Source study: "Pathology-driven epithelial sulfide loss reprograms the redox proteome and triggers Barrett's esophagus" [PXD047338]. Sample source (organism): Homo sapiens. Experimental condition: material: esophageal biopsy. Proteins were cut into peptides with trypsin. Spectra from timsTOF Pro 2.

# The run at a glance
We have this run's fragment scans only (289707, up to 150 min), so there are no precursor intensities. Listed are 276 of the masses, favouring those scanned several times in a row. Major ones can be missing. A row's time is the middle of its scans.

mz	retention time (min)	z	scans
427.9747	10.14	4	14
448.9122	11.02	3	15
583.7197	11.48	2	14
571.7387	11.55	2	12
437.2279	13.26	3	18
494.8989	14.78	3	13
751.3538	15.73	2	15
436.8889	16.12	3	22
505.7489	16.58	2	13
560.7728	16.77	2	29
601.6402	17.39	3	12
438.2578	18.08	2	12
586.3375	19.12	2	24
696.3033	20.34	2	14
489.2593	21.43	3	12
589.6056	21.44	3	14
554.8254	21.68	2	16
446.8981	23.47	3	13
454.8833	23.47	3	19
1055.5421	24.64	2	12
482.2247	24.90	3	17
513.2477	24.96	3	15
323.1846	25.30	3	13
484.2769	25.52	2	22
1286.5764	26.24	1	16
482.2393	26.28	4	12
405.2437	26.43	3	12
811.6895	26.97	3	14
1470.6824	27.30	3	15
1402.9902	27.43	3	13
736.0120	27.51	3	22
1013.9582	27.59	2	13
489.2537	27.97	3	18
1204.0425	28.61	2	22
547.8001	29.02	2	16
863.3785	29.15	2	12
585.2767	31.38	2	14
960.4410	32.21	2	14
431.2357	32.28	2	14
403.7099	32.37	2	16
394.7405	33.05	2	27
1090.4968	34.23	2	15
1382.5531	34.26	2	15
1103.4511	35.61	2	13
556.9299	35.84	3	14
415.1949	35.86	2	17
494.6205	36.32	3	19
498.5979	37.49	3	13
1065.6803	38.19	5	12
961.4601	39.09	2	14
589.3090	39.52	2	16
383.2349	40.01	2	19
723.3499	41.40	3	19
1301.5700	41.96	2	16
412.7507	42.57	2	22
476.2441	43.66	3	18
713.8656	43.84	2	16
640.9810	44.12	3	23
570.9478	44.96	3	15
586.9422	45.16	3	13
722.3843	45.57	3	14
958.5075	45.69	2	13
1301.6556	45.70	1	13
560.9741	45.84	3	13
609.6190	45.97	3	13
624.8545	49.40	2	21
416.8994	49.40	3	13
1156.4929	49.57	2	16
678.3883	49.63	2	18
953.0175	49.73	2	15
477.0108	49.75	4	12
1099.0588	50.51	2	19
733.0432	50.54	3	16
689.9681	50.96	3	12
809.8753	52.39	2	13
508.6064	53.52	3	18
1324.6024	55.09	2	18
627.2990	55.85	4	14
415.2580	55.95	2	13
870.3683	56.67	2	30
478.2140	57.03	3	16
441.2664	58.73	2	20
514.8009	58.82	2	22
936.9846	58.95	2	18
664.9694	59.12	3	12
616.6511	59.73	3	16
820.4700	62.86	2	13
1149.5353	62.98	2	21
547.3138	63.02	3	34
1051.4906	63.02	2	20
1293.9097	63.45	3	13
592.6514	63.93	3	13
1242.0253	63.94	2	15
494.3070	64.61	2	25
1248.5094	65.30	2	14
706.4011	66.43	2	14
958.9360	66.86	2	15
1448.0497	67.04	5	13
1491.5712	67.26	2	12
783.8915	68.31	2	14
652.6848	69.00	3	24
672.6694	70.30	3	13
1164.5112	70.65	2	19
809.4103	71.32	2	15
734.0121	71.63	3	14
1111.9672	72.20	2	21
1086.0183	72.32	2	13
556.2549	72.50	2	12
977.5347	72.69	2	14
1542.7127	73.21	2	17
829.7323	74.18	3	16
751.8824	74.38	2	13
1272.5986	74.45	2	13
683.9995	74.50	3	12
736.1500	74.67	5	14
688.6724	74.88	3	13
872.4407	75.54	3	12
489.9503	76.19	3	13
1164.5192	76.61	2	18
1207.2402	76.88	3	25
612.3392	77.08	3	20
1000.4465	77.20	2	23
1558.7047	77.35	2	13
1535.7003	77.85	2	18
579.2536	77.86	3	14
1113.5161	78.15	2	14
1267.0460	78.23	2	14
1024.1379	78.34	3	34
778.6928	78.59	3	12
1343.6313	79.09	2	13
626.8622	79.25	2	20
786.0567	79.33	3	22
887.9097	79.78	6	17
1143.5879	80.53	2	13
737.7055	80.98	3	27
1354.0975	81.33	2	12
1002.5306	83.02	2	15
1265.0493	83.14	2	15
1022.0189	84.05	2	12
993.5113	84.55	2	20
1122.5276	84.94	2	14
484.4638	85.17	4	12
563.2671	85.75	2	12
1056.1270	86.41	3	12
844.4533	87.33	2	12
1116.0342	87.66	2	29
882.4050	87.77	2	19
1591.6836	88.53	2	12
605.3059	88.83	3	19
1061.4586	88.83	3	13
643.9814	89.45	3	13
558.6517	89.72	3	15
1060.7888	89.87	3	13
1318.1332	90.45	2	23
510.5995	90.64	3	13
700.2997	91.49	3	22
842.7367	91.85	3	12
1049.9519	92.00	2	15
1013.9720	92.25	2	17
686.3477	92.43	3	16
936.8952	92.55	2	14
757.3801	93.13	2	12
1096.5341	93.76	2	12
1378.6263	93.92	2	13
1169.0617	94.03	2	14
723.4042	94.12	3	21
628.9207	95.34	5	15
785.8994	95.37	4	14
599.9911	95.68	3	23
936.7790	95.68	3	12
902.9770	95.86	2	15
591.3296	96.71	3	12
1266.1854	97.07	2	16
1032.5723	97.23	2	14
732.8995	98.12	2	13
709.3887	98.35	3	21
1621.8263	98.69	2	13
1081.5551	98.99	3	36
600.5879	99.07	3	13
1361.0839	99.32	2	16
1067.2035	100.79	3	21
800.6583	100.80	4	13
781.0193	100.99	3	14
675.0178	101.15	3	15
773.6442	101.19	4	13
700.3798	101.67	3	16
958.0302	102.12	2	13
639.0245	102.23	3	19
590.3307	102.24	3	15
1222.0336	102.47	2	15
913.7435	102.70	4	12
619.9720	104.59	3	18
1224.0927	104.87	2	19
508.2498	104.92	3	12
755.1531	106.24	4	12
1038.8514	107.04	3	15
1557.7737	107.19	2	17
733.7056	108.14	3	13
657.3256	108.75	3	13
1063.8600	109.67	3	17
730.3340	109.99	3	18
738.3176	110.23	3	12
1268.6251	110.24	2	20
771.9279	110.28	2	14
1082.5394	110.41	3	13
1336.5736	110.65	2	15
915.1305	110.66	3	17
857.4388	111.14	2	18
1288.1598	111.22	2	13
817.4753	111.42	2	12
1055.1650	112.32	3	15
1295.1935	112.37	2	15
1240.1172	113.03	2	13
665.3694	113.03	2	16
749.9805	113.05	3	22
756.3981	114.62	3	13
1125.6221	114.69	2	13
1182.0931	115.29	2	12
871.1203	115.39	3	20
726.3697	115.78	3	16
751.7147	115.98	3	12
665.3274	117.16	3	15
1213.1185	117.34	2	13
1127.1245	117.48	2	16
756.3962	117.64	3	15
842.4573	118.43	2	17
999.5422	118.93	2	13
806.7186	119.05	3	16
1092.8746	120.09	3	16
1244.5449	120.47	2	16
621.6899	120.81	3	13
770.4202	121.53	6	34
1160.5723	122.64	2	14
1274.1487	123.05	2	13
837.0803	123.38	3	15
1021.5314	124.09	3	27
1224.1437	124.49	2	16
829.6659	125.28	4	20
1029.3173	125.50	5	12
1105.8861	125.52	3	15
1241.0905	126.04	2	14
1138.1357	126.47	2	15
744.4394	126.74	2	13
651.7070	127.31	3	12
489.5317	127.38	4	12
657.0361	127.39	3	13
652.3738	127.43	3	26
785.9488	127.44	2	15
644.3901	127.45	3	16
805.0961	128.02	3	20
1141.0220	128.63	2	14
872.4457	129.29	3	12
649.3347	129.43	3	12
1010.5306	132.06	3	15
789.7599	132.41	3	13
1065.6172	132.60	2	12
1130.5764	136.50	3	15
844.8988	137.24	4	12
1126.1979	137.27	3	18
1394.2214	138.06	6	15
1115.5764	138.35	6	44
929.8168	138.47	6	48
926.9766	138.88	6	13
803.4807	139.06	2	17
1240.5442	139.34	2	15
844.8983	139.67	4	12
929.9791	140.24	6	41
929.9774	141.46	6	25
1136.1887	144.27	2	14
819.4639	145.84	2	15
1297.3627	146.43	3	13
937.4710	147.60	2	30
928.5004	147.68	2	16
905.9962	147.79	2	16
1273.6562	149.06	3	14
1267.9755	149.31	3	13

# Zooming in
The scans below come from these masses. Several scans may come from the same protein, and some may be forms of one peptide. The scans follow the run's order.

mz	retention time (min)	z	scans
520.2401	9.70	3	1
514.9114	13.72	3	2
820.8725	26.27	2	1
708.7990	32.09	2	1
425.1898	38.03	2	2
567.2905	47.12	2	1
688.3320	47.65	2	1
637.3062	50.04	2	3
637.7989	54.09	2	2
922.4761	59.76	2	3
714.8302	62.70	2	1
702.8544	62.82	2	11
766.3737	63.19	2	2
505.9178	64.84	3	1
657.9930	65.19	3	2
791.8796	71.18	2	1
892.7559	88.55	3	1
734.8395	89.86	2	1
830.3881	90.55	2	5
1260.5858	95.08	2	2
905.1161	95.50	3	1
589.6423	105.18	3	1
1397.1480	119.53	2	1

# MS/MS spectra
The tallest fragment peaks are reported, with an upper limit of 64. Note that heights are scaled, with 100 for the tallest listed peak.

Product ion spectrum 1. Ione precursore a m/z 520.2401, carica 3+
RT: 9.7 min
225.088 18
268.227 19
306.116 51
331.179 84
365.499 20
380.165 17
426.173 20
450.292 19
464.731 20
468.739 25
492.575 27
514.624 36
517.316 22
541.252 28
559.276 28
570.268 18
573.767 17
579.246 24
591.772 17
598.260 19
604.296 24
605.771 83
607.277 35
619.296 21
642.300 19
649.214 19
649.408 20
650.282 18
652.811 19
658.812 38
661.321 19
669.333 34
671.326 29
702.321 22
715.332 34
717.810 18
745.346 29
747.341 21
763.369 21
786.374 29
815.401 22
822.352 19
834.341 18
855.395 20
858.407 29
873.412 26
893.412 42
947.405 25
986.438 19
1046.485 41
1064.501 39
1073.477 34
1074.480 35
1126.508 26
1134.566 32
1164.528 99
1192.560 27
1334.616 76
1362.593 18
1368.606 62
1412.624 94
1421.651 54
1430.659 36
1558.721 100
Peak assignments: no ion series assigned
Interpretation: no peptide assigned

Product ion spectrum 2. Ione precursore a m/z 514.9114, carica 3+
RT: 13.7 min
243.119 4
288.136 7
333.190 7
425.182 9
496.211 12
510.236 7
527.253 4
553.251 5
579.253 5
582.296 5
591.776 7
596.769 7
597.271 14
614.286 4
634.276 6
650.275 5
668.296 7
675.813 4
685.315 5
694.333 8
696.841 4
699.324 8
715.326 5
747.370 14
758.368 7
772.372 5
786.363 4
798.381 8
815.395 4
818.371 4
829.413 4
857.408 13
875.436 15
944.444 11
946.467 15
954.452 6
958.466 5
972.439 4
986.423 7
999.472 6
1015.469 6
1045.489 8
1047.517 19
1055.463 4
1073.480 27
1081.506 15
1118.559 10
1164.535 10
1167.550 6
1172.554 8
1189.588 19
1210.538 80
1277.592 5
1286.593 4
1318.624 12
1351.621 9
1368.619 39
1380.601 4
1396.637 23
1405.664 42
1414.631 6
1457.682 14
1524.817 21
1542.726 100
Peak assignments: 333.190 is y2, 747.370 is y5, 875.436 is y6, 946.467 is y7, 1047.517 is y8, 1118.559 is y9, 1189.588 is y10, 1318.624 is y11, 1405.664 is y12, 425.182 is b4, 496.211 is b5, 597.271 is b6, 668.296 is b7, 1081.506 is b10, 1210.538 is b11, 1396.637 is b12, 857.408 is y6-H2O, 1172.554 is y10-NH3, 694.333 is y12-H2O^2, 579.253 is b6-H2O, 650.275 is b7-H2O, 596.769 is b11-H2O^2, 1368.619 is a12, 1542.726 is parent
Interpretation: HSEAATAQREEWK (secure)

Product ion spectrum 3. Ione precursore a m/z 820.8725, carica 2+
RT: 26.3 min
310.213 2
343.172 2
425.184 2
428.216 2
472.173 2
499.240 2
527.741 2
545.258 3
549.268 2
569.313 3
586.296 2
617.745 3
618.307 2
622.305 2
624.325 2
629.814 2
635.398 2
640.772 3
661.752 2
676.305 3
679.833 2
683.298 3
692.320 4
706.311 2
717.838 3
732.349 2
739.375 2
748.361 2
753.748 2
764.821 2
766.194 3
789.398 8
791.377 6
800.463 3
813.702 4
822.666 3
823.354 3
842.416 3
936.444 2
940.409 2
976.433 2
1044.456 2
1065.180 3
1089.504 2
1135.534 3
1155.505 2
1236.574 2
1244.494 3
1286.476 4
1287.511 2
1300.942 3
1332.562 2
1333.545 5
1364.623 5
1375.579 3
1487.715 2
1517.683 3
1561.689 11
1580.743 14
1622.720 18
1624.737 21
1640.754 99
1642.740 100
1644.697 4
Peak assignments: no ion series assigned
Interpretation: unassigned

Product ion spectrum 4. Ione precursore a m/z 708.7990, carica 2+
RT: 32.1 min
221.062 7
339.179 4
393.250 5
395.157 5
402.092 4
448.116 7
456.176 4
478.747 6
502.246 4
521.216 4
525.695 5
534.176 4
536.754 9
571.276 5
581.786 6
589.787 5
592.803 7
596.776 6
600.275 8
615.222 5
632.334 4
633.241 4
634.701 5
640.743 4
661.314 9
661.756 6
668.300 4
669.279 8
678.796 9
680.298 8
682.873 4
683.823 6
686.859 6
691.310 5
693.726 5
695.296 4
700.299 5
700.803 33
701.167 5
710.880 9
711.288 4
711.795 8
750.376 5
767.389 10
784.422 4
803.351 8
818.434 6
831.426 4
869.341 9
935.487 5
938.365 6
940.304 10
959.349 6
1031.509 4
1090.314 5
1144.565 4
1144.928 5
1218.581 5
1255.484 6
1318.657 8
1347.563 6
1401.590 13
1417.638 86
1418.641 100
Peak assignments: no ion series assigned
Interpretation: no reliable match

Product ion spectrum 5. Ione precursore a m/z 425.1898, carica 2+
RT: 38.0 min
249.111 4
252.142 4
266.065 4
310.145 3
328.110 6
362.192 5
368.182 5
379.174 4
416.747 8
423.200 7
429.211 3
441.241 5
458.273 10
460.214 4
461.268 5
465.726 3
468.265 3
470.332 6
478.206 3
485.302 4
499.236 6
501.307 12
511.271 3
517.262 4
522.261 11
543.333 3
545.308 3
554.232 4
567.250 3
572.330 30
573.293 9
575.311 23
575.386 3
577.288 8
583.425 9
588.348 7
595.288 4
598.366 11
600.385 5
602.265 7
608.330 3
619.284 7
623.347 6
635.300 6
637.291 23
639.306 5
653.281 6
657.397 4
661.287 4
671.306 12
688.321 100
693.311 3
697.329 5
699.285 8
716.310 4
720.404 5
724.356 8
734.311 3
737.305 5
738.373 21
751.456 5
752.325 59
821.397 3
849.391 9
Peak assignments: no ion series assigned
Interpretation: unassigned

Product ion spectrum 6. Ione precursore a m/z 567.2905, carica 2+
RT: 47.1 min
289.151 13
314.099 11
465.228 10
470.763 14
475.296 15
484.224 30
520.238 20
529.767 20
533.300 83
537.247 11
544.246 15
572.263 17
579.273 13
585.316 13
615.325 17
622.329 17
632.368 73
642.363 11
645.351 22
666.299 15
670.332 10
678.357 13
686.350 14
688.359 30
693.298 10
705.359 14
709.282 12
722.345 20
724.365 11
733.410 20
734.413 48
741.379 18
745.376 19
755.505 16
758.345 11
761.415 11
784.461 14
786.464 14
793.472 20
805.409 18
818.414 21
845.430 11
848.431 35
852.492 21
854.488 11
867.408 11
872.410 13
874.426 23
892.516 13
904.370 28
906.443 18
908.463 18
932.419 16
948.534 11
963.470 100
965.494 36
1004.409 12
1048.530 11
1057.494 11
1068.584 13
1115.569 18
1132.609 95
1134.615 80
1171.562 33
Peak assignments: 533.300 is y5, 632.368 is y6, 733.410 is y7, 848.431 is y8, 963.470 is y9, 529.767 is y10-H2O^2
Interpretation: GLDDTVSIASR (secure)

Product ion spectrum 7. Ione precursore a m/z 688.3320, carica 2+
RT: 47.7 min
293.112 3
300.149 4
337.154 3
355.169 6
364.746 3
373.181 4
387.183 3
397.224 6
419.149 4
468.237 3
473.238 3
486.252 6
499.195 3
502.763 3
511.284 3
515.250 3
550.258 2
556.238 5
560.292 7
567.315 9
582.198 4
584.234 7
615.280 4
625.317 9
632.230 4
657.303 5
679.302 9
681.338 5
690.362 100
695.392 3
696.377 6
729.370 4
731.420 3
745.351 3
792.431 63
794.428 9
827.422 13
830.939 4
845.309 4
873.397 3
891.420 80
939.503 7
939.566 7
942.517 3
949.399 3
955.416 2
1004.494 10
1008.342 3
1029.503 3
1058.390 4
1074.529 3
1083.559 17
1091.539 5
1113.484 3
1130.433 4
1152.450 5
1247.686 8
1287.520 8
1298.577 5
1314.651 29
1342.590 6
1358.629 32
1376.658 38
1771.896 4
Peak assignments: 567.315 is y5, 695.392 is y7, 792.431 is y8, 939.503 is y9, 1083.559 is y11, 293.112 is b2, 584.234 is b5, 419.149 is b4-H2O, 556.238 is a5
Interpretation: YEGSFPAGPPPTR (probable)

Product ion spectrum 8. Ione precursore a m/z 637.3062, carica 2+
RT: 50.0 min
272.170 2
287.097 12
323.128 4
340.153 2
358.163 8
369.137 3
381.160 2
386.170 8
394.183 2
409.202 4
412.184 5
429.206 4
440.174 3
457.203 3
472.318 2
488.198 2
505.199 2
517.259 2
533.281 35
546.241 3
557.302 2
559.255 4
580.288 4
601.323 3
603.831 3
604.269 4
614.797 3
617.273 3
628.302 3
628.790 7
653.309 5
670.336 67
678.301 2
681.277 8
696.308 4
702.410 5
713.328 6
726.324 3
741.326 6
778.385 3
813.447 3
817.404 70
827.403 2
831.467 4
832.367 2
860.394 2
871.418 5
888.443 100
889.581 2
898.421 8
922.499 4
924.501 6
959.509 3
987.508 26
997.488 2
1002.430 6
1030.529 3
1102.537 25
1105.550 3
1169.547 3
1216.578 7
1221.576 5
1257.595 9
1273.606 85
Peak assignments: 272.170 is y2, 533.281 is y4, 670.336 is y5, 817.404 is y6, 409.202 is y6^2, 888.443 is y7, 987.508 is y8, 1102.537 is y9, 1216.578 is y10, 287.097 is b3, 457.203 is b5, 604.269 is b6, 741.326 is b7, 1002.430 is b9, 653.309 is y5-NH3, 871.418 is y7-NH3, 369.137 is b4-NH3, 440.174 is b5-NH3, 429.206 is a5, 713.328 is a7, 628.302 is parent-H2O^2, 628.790 is parent-NH3^2, 1273.606 is parent, 546.241 is int. FHFN
Interpretation: GNDVAFHFNPR (secure)

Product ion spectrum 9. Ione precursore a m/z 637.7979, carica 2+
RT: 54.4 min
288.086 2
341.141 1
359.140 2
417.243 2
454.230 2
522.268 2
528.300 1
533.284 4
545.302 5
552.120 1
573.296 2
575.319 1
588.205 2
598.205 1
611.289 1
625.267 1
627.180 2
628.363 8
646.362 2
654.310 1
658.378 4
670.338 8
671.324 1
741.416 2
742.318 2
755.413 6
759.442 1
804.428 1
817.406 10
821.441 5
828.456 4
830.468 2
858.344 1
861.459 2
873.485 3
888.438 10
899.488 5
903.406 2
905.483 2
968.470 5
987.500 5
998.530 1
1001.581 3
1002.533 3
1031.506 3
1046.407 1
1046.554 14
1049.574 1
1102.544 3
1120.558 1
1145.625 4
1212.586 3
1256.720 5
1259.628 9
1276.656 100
Compared with scan 8, the neutral mass is about 0.98 Da heavier. The peaks in common include that scan's y4, y5, y6, y7, y8 and y9. Shifted by that mass: that scan's b3 to 288.086, b7 to 742.318.
Peak assignments: 533.284 is y4, 670.338 is y5, 817.406 is y6, 888.438 is y7, 987.500 is y8, 1102.544 is y9, 288.086 is b3, 742.318 is b7
Interpretation: GN[Deamidated]DVAFHFNPR (probable)

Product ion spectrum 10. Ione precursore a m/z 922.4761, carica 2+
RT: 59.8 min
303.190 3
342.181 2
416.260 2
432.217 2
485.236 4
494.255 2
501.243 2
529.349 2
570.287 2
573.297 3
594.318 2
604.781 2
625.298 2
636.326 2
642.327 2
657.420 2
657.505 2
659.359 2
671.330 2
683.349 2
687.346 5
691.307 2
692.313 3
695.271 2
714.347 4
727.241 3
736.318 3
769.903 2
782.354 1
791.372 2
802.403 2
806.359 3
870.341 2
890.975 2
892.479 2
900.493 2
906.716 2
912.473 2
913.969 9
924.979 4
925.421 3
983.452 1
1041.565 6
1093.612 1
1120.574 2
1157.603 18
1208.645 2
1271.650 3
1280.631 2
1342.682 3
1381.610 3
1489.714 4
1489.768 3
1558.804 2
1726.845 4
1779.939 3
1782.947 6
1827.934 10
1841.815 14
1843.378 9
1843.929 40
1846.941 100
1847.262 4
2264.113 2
Peak assignments: 416.260 is y3, 529.349 is y4, 1157.603 is y9, 1271.650 is y10, 636.326 is y10^2, 1342.682 is y11, 1489.714 is y12, 573.297 is b5, 687.346 is b6, 1093.612 is y9-CH4SO, 485.236 is b4-NH3, 913.969 is parent-NH3^2
Interpretation: QLIM[Oxidation]ANPQM[Oxidation]QQLIQR (secure)

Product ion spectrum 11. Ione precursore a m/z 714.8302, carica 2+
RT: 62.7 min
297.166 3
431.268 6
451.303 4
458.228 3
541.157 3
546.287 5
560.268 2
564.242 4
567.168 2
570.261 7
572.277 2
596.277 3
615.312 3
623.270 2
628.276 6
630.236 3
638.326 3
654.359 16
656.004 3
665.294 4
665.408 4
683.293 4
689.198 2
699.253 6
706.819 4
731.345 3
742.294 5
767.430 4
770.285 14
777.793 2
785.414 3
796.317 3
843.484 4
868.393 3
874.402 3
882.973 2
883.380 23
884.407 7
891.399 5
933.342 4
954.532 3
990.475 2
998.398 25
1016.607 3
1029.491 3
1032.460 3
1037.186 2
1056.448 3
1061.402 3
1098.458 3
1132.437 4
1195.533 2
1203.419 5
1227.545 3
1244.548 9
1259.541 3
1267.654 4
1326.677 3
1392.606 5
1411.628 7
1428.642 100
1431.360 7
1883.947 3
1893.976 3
Peak assignments: 431.268 is y4, 546.287 is y5, 1032.460 is y9, 1244.548 is y11, 560.268 is b5, 699.253 is b6, 770.285 is b7, 883.380 is b8, 998.398 is b9, 742.294 is a7
Interpretation: LAPDYDALDVANK with an aluminium ion in place of three protons (+23.958 Da) (unlocalised) (probable)

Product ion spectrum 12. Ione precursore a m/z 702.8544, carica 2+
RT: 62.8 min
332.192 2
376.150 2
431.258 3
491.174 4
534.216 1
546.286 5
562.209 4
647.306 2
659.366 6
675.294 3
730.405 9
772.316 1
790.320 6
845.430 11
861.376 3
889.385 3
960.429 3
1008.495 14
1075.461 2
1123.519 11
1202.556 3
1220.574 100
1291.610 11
Compared with scan 11, this peptide measures about 23.95 Da lighter. Recurring here: that scan's y4 and y5. Shifted by that mass: that scan's b6 to 675.294, y9 to 1008.495, y11 to 1220.574.
Peak assignments: 332.192 is y3, 431.258 is y4, 546.286 is y5, 659.366 is y6, 730.405 is y7, 845.430 is y8, 1008.495 is y9, 1123.519 is y10, 1220.574 is y11, 1291.610 is y12, 675.294 is b6, 1202.556 is y11-H2O, 376.150 is int. PDY, 491.174 is int. PDYD, 562.209 is int. PDYDA
Interpretation: LAPDYDALDVANK (secure)

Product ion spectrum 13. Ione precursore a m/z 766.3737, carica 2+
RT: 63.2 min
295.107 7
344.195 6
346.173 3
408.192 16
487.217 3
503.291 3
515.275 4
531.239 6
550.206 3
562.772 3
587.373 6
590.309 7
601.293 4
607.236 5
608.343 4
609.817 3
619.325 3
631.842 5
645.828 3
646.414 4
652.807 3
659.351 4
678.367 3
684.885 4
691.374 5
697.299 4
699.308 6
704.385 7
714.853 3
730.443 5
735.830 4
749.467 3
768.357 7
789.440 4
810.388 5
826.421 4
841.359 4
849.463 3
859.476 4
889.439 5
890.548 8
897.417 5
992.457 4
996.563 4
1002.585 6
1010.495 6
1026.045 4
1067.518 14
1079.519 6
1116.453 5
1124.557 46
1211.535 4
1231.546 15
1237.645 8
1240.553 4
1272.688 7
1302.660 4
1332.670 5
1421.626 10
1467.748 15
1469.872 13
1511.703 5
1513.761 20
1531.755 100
Peak assignments: 810.388 is y6, 897.417 is y7, 1010.495 is y8, 1067.518 is y9, 1124.557 is y10, 562.772 is y10^2, 1237.645 is y11, 619.325 is y11^2, 295.107 is b2, 408.192 is b3, 344.195 is b3-CH4SO
Interpretation: M[Oxidation]FIGGLSW[Dioxidation]DTTKK (outside chance)

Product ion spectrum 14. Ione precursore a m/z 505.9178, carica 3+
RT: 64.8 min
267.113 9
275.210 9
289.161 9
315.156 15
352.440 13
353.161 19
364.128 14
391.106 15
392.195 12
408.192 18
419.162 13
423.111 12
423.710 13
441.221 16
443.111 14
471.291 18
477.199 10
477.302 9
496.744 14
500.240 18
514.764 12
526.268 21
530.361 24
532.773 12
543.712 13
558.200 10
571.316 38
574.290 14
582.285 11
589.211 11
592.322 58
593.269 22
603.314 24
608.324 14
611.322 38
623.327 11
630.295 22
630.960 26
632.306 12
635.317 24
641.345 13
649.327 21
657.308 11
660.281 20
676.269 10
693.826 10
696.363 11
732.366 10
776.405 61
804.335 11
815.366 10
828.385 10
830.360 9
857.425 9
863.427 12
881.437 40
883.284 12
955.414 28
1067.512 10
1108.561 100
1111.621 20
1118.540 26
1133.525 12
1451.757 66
Peak assignments: 275.210 is y2, 477.302 is y4, 592.322 is y5, 881.437 is y7, 441.221 is y7^2, 526.268 is y9^2, 1108.561 is y10, 611.322 is y11^2, 408.192 is b3, 635.317 is b6, 776.405 is y6-H2O, 863.427 is y7-H2O, 267.113 is a2, 500.240 is parent-NH3^3
Interpretation: M[Oxidation]FIGGLSW[Oxidation]DTTKK (favoured)

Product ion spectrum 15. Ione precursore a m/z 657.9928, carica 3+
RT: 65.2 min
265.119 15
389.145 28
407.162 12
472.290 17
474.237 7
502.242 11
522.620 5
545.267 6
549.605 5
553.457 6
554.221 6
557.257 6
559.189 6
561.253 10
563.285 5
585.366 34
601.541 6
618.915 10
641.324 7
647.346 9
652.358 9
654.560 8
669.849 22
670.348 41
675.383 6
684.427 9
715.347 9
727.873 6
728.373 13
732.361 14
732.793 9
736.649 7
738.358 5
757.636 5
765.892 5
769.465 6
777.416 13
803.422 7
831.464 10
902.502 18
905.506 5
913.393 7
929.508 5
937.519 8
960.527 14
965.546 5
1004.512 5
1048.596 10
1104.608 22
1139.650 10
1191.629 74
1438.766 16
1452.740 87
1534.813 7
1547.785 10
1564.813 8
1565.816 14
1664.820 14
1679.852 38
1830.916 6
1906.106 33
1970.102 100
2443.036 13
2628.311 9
Peak assignments: 1104.608 is y10, 1191.629 is y11, 669.849 is y12^2, 1452.740 is y13, 1565.816 is y14, 1679.852 is y15, 407.162 is b3, 389.145 is b3-H2O, 265.119 is a2
Interpretation: EYNLNFSGSSTIQEVKR (probable)

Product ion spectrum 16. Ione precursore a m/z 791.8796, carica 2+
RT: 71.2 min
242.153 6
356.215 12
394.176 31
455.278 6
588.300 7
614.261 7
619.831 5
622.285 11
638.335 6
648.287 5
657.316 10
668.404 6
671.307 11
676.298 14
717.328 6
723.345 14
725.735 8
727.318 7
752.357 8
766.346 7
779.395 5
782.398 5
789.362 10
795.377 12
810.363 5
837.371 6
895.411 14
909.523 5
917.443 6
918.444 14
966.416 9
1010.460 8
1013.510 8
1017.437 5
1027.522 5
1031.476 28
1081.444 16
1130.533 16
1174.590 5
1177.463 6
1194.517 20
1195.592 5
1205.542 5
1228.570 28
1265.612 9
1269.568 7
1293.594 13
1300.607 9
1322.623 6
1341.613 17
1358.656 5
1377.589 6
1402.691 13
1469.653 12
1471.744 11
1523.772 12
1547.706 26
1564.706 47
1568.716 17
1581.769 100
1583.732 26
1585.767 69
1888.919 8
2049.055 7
Peak assignments: 723.345 is y6, 895.411 is y8, 1010.460 is y9, 1341.613 is y11, 671.307 is y11^2, 1469.653 is y12, 242.153 is b2, 789.362 is b6, 917.443 is b8
Interpretation: LQIW[Dioxidation]DTAGQESFR (uncertain)

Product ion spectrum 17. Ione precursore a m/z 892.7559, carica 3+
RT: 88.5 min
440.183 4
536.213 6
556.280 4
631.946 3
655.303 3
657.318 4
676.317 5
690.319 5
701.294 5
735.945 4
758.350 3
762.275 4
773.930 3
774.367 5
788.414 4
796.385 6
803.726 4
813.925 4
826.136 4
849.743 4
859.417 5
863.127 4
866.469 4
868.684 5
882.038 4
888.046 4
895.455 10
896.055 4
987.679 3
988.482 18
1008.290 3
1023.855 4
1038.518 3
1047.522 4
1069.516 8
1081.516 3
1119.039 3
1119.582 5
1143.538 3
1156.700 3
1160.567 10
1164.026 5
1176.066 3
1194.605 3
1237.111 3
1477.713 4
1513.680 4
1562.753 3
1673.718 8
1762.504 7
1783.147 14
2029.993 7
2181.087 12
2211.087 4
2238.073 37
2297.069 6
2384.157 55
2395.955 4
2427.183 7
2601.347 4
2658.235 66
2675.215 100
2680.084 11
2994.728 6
Peak assignments: 895.455 is y15^2, 988.482 is y17^2, 1119.039 is y20^2, 2384.157 is y21, 849.743 is y22^3, 440.183 is b3, 701.294 is b6, 1081.516 is y19-H2O^2, 536.213 is b5-H2O
Interpretation: EYFGGFGEVESIELPM[Oxidation]DNKTNKR (uncertain)

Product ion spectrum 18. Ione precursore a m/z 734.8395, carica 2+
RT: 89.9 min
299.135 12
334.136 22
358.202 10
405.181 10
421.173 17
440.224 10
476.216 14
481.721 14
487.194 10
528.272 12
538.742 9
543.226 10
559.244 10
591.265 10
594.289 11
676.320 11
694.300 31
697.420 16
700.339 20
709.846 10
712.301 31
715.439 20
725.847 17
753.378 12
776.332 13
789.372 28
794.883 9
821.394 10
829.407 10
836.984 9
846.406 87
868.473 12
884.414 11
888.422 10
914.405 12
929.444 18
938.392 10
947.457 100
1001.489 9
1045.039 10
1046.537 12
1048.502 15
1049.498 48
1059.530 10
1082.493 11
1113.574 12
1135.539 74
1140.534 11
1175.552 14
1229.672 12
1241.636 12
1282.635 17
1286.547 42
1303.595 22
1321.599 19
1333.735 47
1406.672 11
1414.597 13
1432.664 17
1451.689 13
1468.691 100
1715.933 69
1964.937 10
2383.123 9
Peak assignments: 528.272 is y4, 846.406 is y7, 947.457 is y8, 1048.502 is y9, 1135.539 is y10, 1321.599 is y12, 334.136 is b3, 421.173 is b4, 929.444 is y8-H2O, 1303.595 is y12-H2O, 725.847 is parent-H2O^2
Interpretation: FGESTTGFNFSFK (secure)

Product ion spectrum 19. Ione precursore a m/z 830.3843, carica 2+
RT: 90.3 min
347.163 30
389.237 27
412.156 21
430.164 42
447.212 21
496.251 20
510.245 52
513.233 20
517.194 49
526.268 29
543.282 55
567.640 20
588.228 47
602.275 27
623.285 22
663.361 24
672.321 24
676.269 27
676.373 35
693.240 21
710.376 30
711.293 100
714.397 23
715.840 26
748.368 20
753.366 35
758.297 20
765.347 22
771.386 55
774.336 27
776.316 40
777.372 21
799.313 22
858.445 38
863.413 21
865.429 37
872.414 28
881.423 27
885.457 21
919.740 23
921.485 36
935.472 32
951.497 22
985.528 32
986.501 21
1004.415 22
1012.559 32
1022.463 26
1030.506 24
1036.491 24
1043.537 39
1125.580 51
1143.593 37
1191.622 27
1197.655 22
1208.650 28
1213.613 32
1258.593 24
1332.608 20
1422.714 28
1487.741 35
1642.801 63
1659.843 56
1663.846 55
Peak assignments: 430.164 is y3, 517.194 is y4, 588.228 is y5, 776.316 is y7, 1004.415 is y9, 543.282 is b6, 771.386 is b8, 985.528 is b10, 1143.593 is b12, 412.156 is y3-H2O, 758.297 is y7-H2O, 753.366 is b8-H2O, 1125.580 is b12-H2O
Interpretation: LGISGDIDLTSASYTM[Oxidation] (secure)

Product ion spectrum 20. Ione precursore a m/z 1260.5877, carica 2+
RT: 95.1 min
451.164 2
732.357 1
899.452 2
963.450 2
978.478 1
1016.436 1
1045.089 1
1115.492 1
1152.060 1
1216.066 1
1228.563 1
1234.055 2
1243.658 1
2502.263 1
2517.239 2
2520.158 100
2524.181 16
Peak assignments: 963.450 is y8, 899.452 is y8-CH4SO, 2520.158 is parent
Interpretation: EYFGGFGEVESIELPM[Oxidation]DNKTNK (uncertain)

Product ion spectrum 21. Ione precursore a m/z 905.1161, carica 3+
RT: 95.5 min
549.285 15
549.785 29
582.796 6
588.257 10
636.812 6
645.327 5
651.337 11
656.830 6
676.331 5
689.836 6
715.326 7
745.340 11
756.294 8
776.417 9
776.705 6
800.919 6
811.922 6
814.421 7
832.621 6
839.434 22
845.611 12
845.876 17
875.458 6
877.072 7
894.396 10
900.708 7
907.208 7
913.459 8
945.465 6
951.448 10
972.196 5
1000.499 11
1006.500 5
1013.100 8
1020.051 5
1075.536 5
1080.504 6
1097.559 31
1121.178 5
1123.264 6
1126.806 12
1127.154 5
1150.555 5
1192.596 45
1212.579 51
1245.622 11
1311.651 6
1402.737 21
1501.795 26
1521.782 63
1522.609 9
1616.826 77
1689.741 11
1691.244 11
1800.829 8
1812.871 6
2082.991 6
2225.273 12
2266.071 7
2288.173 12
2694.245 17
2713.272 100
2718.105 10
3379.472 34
Peak assignments: 651.337 is y6, 814.421 is y7, 1000.499 is y9, 1097.559 is y10, 549.285 is y10^2, 1212.579 is y11, 1311.651 is y12, 1521.782 is y14, 811.922 is y15^2, 776.417 is b7, 1192.596 is b11, 645.327 is b12^2, 1402.737 is b13, 1501.795 is b14, 1616.826 is b15, 636.812 is b12-NH3^2, 2266.071 is b21-NH3
Interpretation: IDSIPHLNNSTPLVDPSVYGYGVQK (probable)

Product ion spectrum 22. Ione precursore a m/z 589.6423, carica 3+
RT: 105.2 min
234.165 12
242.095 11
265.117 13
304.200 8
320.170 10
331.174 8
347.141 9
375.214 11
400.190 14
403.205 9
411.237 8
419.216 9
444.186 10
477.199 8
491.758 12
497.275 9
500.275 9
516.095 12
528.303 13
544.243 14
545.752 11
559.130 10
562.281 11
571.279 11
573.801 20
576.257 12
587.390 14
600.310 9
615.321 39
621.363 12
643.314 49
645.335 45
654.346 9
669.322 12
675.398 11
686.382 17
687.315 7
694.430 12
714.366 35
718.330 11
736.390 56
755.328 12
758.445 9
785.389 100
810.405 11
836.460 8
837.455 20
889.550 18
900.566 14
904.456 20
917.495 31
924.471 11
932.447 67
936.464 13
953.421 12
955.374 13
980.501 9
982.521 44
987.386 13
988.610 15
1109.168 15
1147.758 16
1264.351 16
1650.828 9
Peak assignments: 621.363 is y5, 736.390 is y6, 982.521 is y8, 491.758 is y8^2, 544.243 is b6, 643.314 is b7, 714.366 is b8, 785.389 is b9, 932.447 is b10, 615.321 is a7, 904.456 is a10, 477.199 is int. DFVD
Interpretation: RGSEGGVAAFVDFVDIK (probable)

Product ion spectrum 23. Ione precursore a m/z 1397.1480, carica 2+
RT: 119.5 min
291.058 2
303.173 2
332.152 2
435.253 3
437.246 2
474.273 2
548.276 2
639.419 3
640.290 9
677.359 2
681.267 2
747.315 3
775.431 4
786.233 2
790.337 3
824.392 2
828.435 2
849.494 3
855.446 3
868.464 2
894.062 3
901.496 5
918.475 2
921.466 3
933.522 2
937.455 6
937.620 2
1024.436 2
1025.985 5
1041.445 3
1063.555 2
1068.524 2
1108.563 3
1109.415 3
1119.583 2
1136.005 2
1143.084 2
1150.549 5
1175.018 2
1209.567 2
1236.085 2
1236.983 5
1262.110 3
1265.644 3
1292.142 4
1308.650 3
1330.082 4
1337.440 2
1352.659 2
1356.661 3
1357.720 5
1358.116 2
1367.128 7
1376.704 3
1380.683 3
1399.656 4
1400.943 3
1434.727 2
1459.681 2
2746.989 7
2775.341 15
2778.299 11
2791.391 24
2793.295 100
Peak assignments: 640.290 is y5, 937.455 is y8, 775.431 is b7, 933.522 is b9, 1265.644 is b12, 1352.659 is b13
Interpretation: TTFVNVIASGQFSEDM[Oxidation]IPTVGFNM[Oxidation]R (probable)

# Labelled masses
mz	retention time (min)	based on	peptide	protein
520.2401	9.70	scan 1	unknown	-
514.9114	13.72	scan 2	HSEAATAQREEWK	HNRNPD
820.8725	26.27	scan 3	unknown	-
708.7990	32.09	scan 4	unknown	-
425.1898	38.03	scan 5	unknown	-
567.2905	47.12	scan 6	GLDDTVSIASR	SPEN
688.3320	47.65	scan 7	YEGSFPAGPPPTR	AJUBA
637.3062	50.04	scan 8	GNDVAFHFNPR	LGALS3
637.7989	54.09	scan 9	GN[Deamidated]DVAFHFNPR	LGALS3
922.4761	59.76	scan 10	QLIM[Oxidation]ANPQM[Oxidation]QQLIQR	UBQLN2 (or a close relative)
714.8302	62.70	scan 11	LAPDYDALDVANK with an aluminium ion in place of three protons (+23.958 Da) (unlocalised)	RPL23A
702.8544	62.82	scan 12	LAPDYDALDVANK	RPL23A
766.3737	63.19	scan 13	M[Oxidation]FIGGLSW[Dioxidation]DTTKK (only a guess)	HNRNPD, if the peptide is right
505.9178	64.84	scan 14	M[Oxidation]FIGGLSW[Oxidation]DTTKK (uncertain)	HNRNPD, if the peptide is right
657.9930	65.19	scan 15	EYNLNFSGSSTIQEVKR	FAF1
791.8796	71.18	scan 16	LQIW[Dioxidation]DTAGQESFR (only a guess)	RAB2A (or a close relative), if the peptide is right
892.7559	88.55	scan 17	EYFGGFGEVESIELPM[Oxidation]DNKTNKR (uncertain)	HNRNPD, if the peptide is right
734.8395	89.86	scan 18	FGESTTGFNFSFK	RANBP2
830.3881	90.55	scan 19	LGISGDIDLTSASYTM[Oxidation]	LGALS3
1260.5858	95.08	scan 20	EYFGGFGEVESIELPM[Oxidation]DNKTNK (uncertain)	HNRNPD, if the peptide is right
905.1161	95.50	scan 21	IDSIPHLNNSTPLVDPSVYGYGVQK	FUBP3
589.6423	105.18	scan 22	RGSEGGVAAFVDFVDIK	SPEN
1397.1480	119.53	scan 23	TTFVNVIASGQFSEDM[Oxidation]IPTVGFNM[Oxidation]R	ARL8B

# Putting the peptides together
- Scans 6 and 22: 2 peptides of Msx2-interacting protein (SPEN, Q96T58). These scans cover residues 41-57 and 90-100 of its 3664 residues.
- Scans 8, 9 and 19: 2 peptides of Galectin-3 (LGALS3, P17931). These scans cover residues 152-162 and 234-249 of its 250 residues.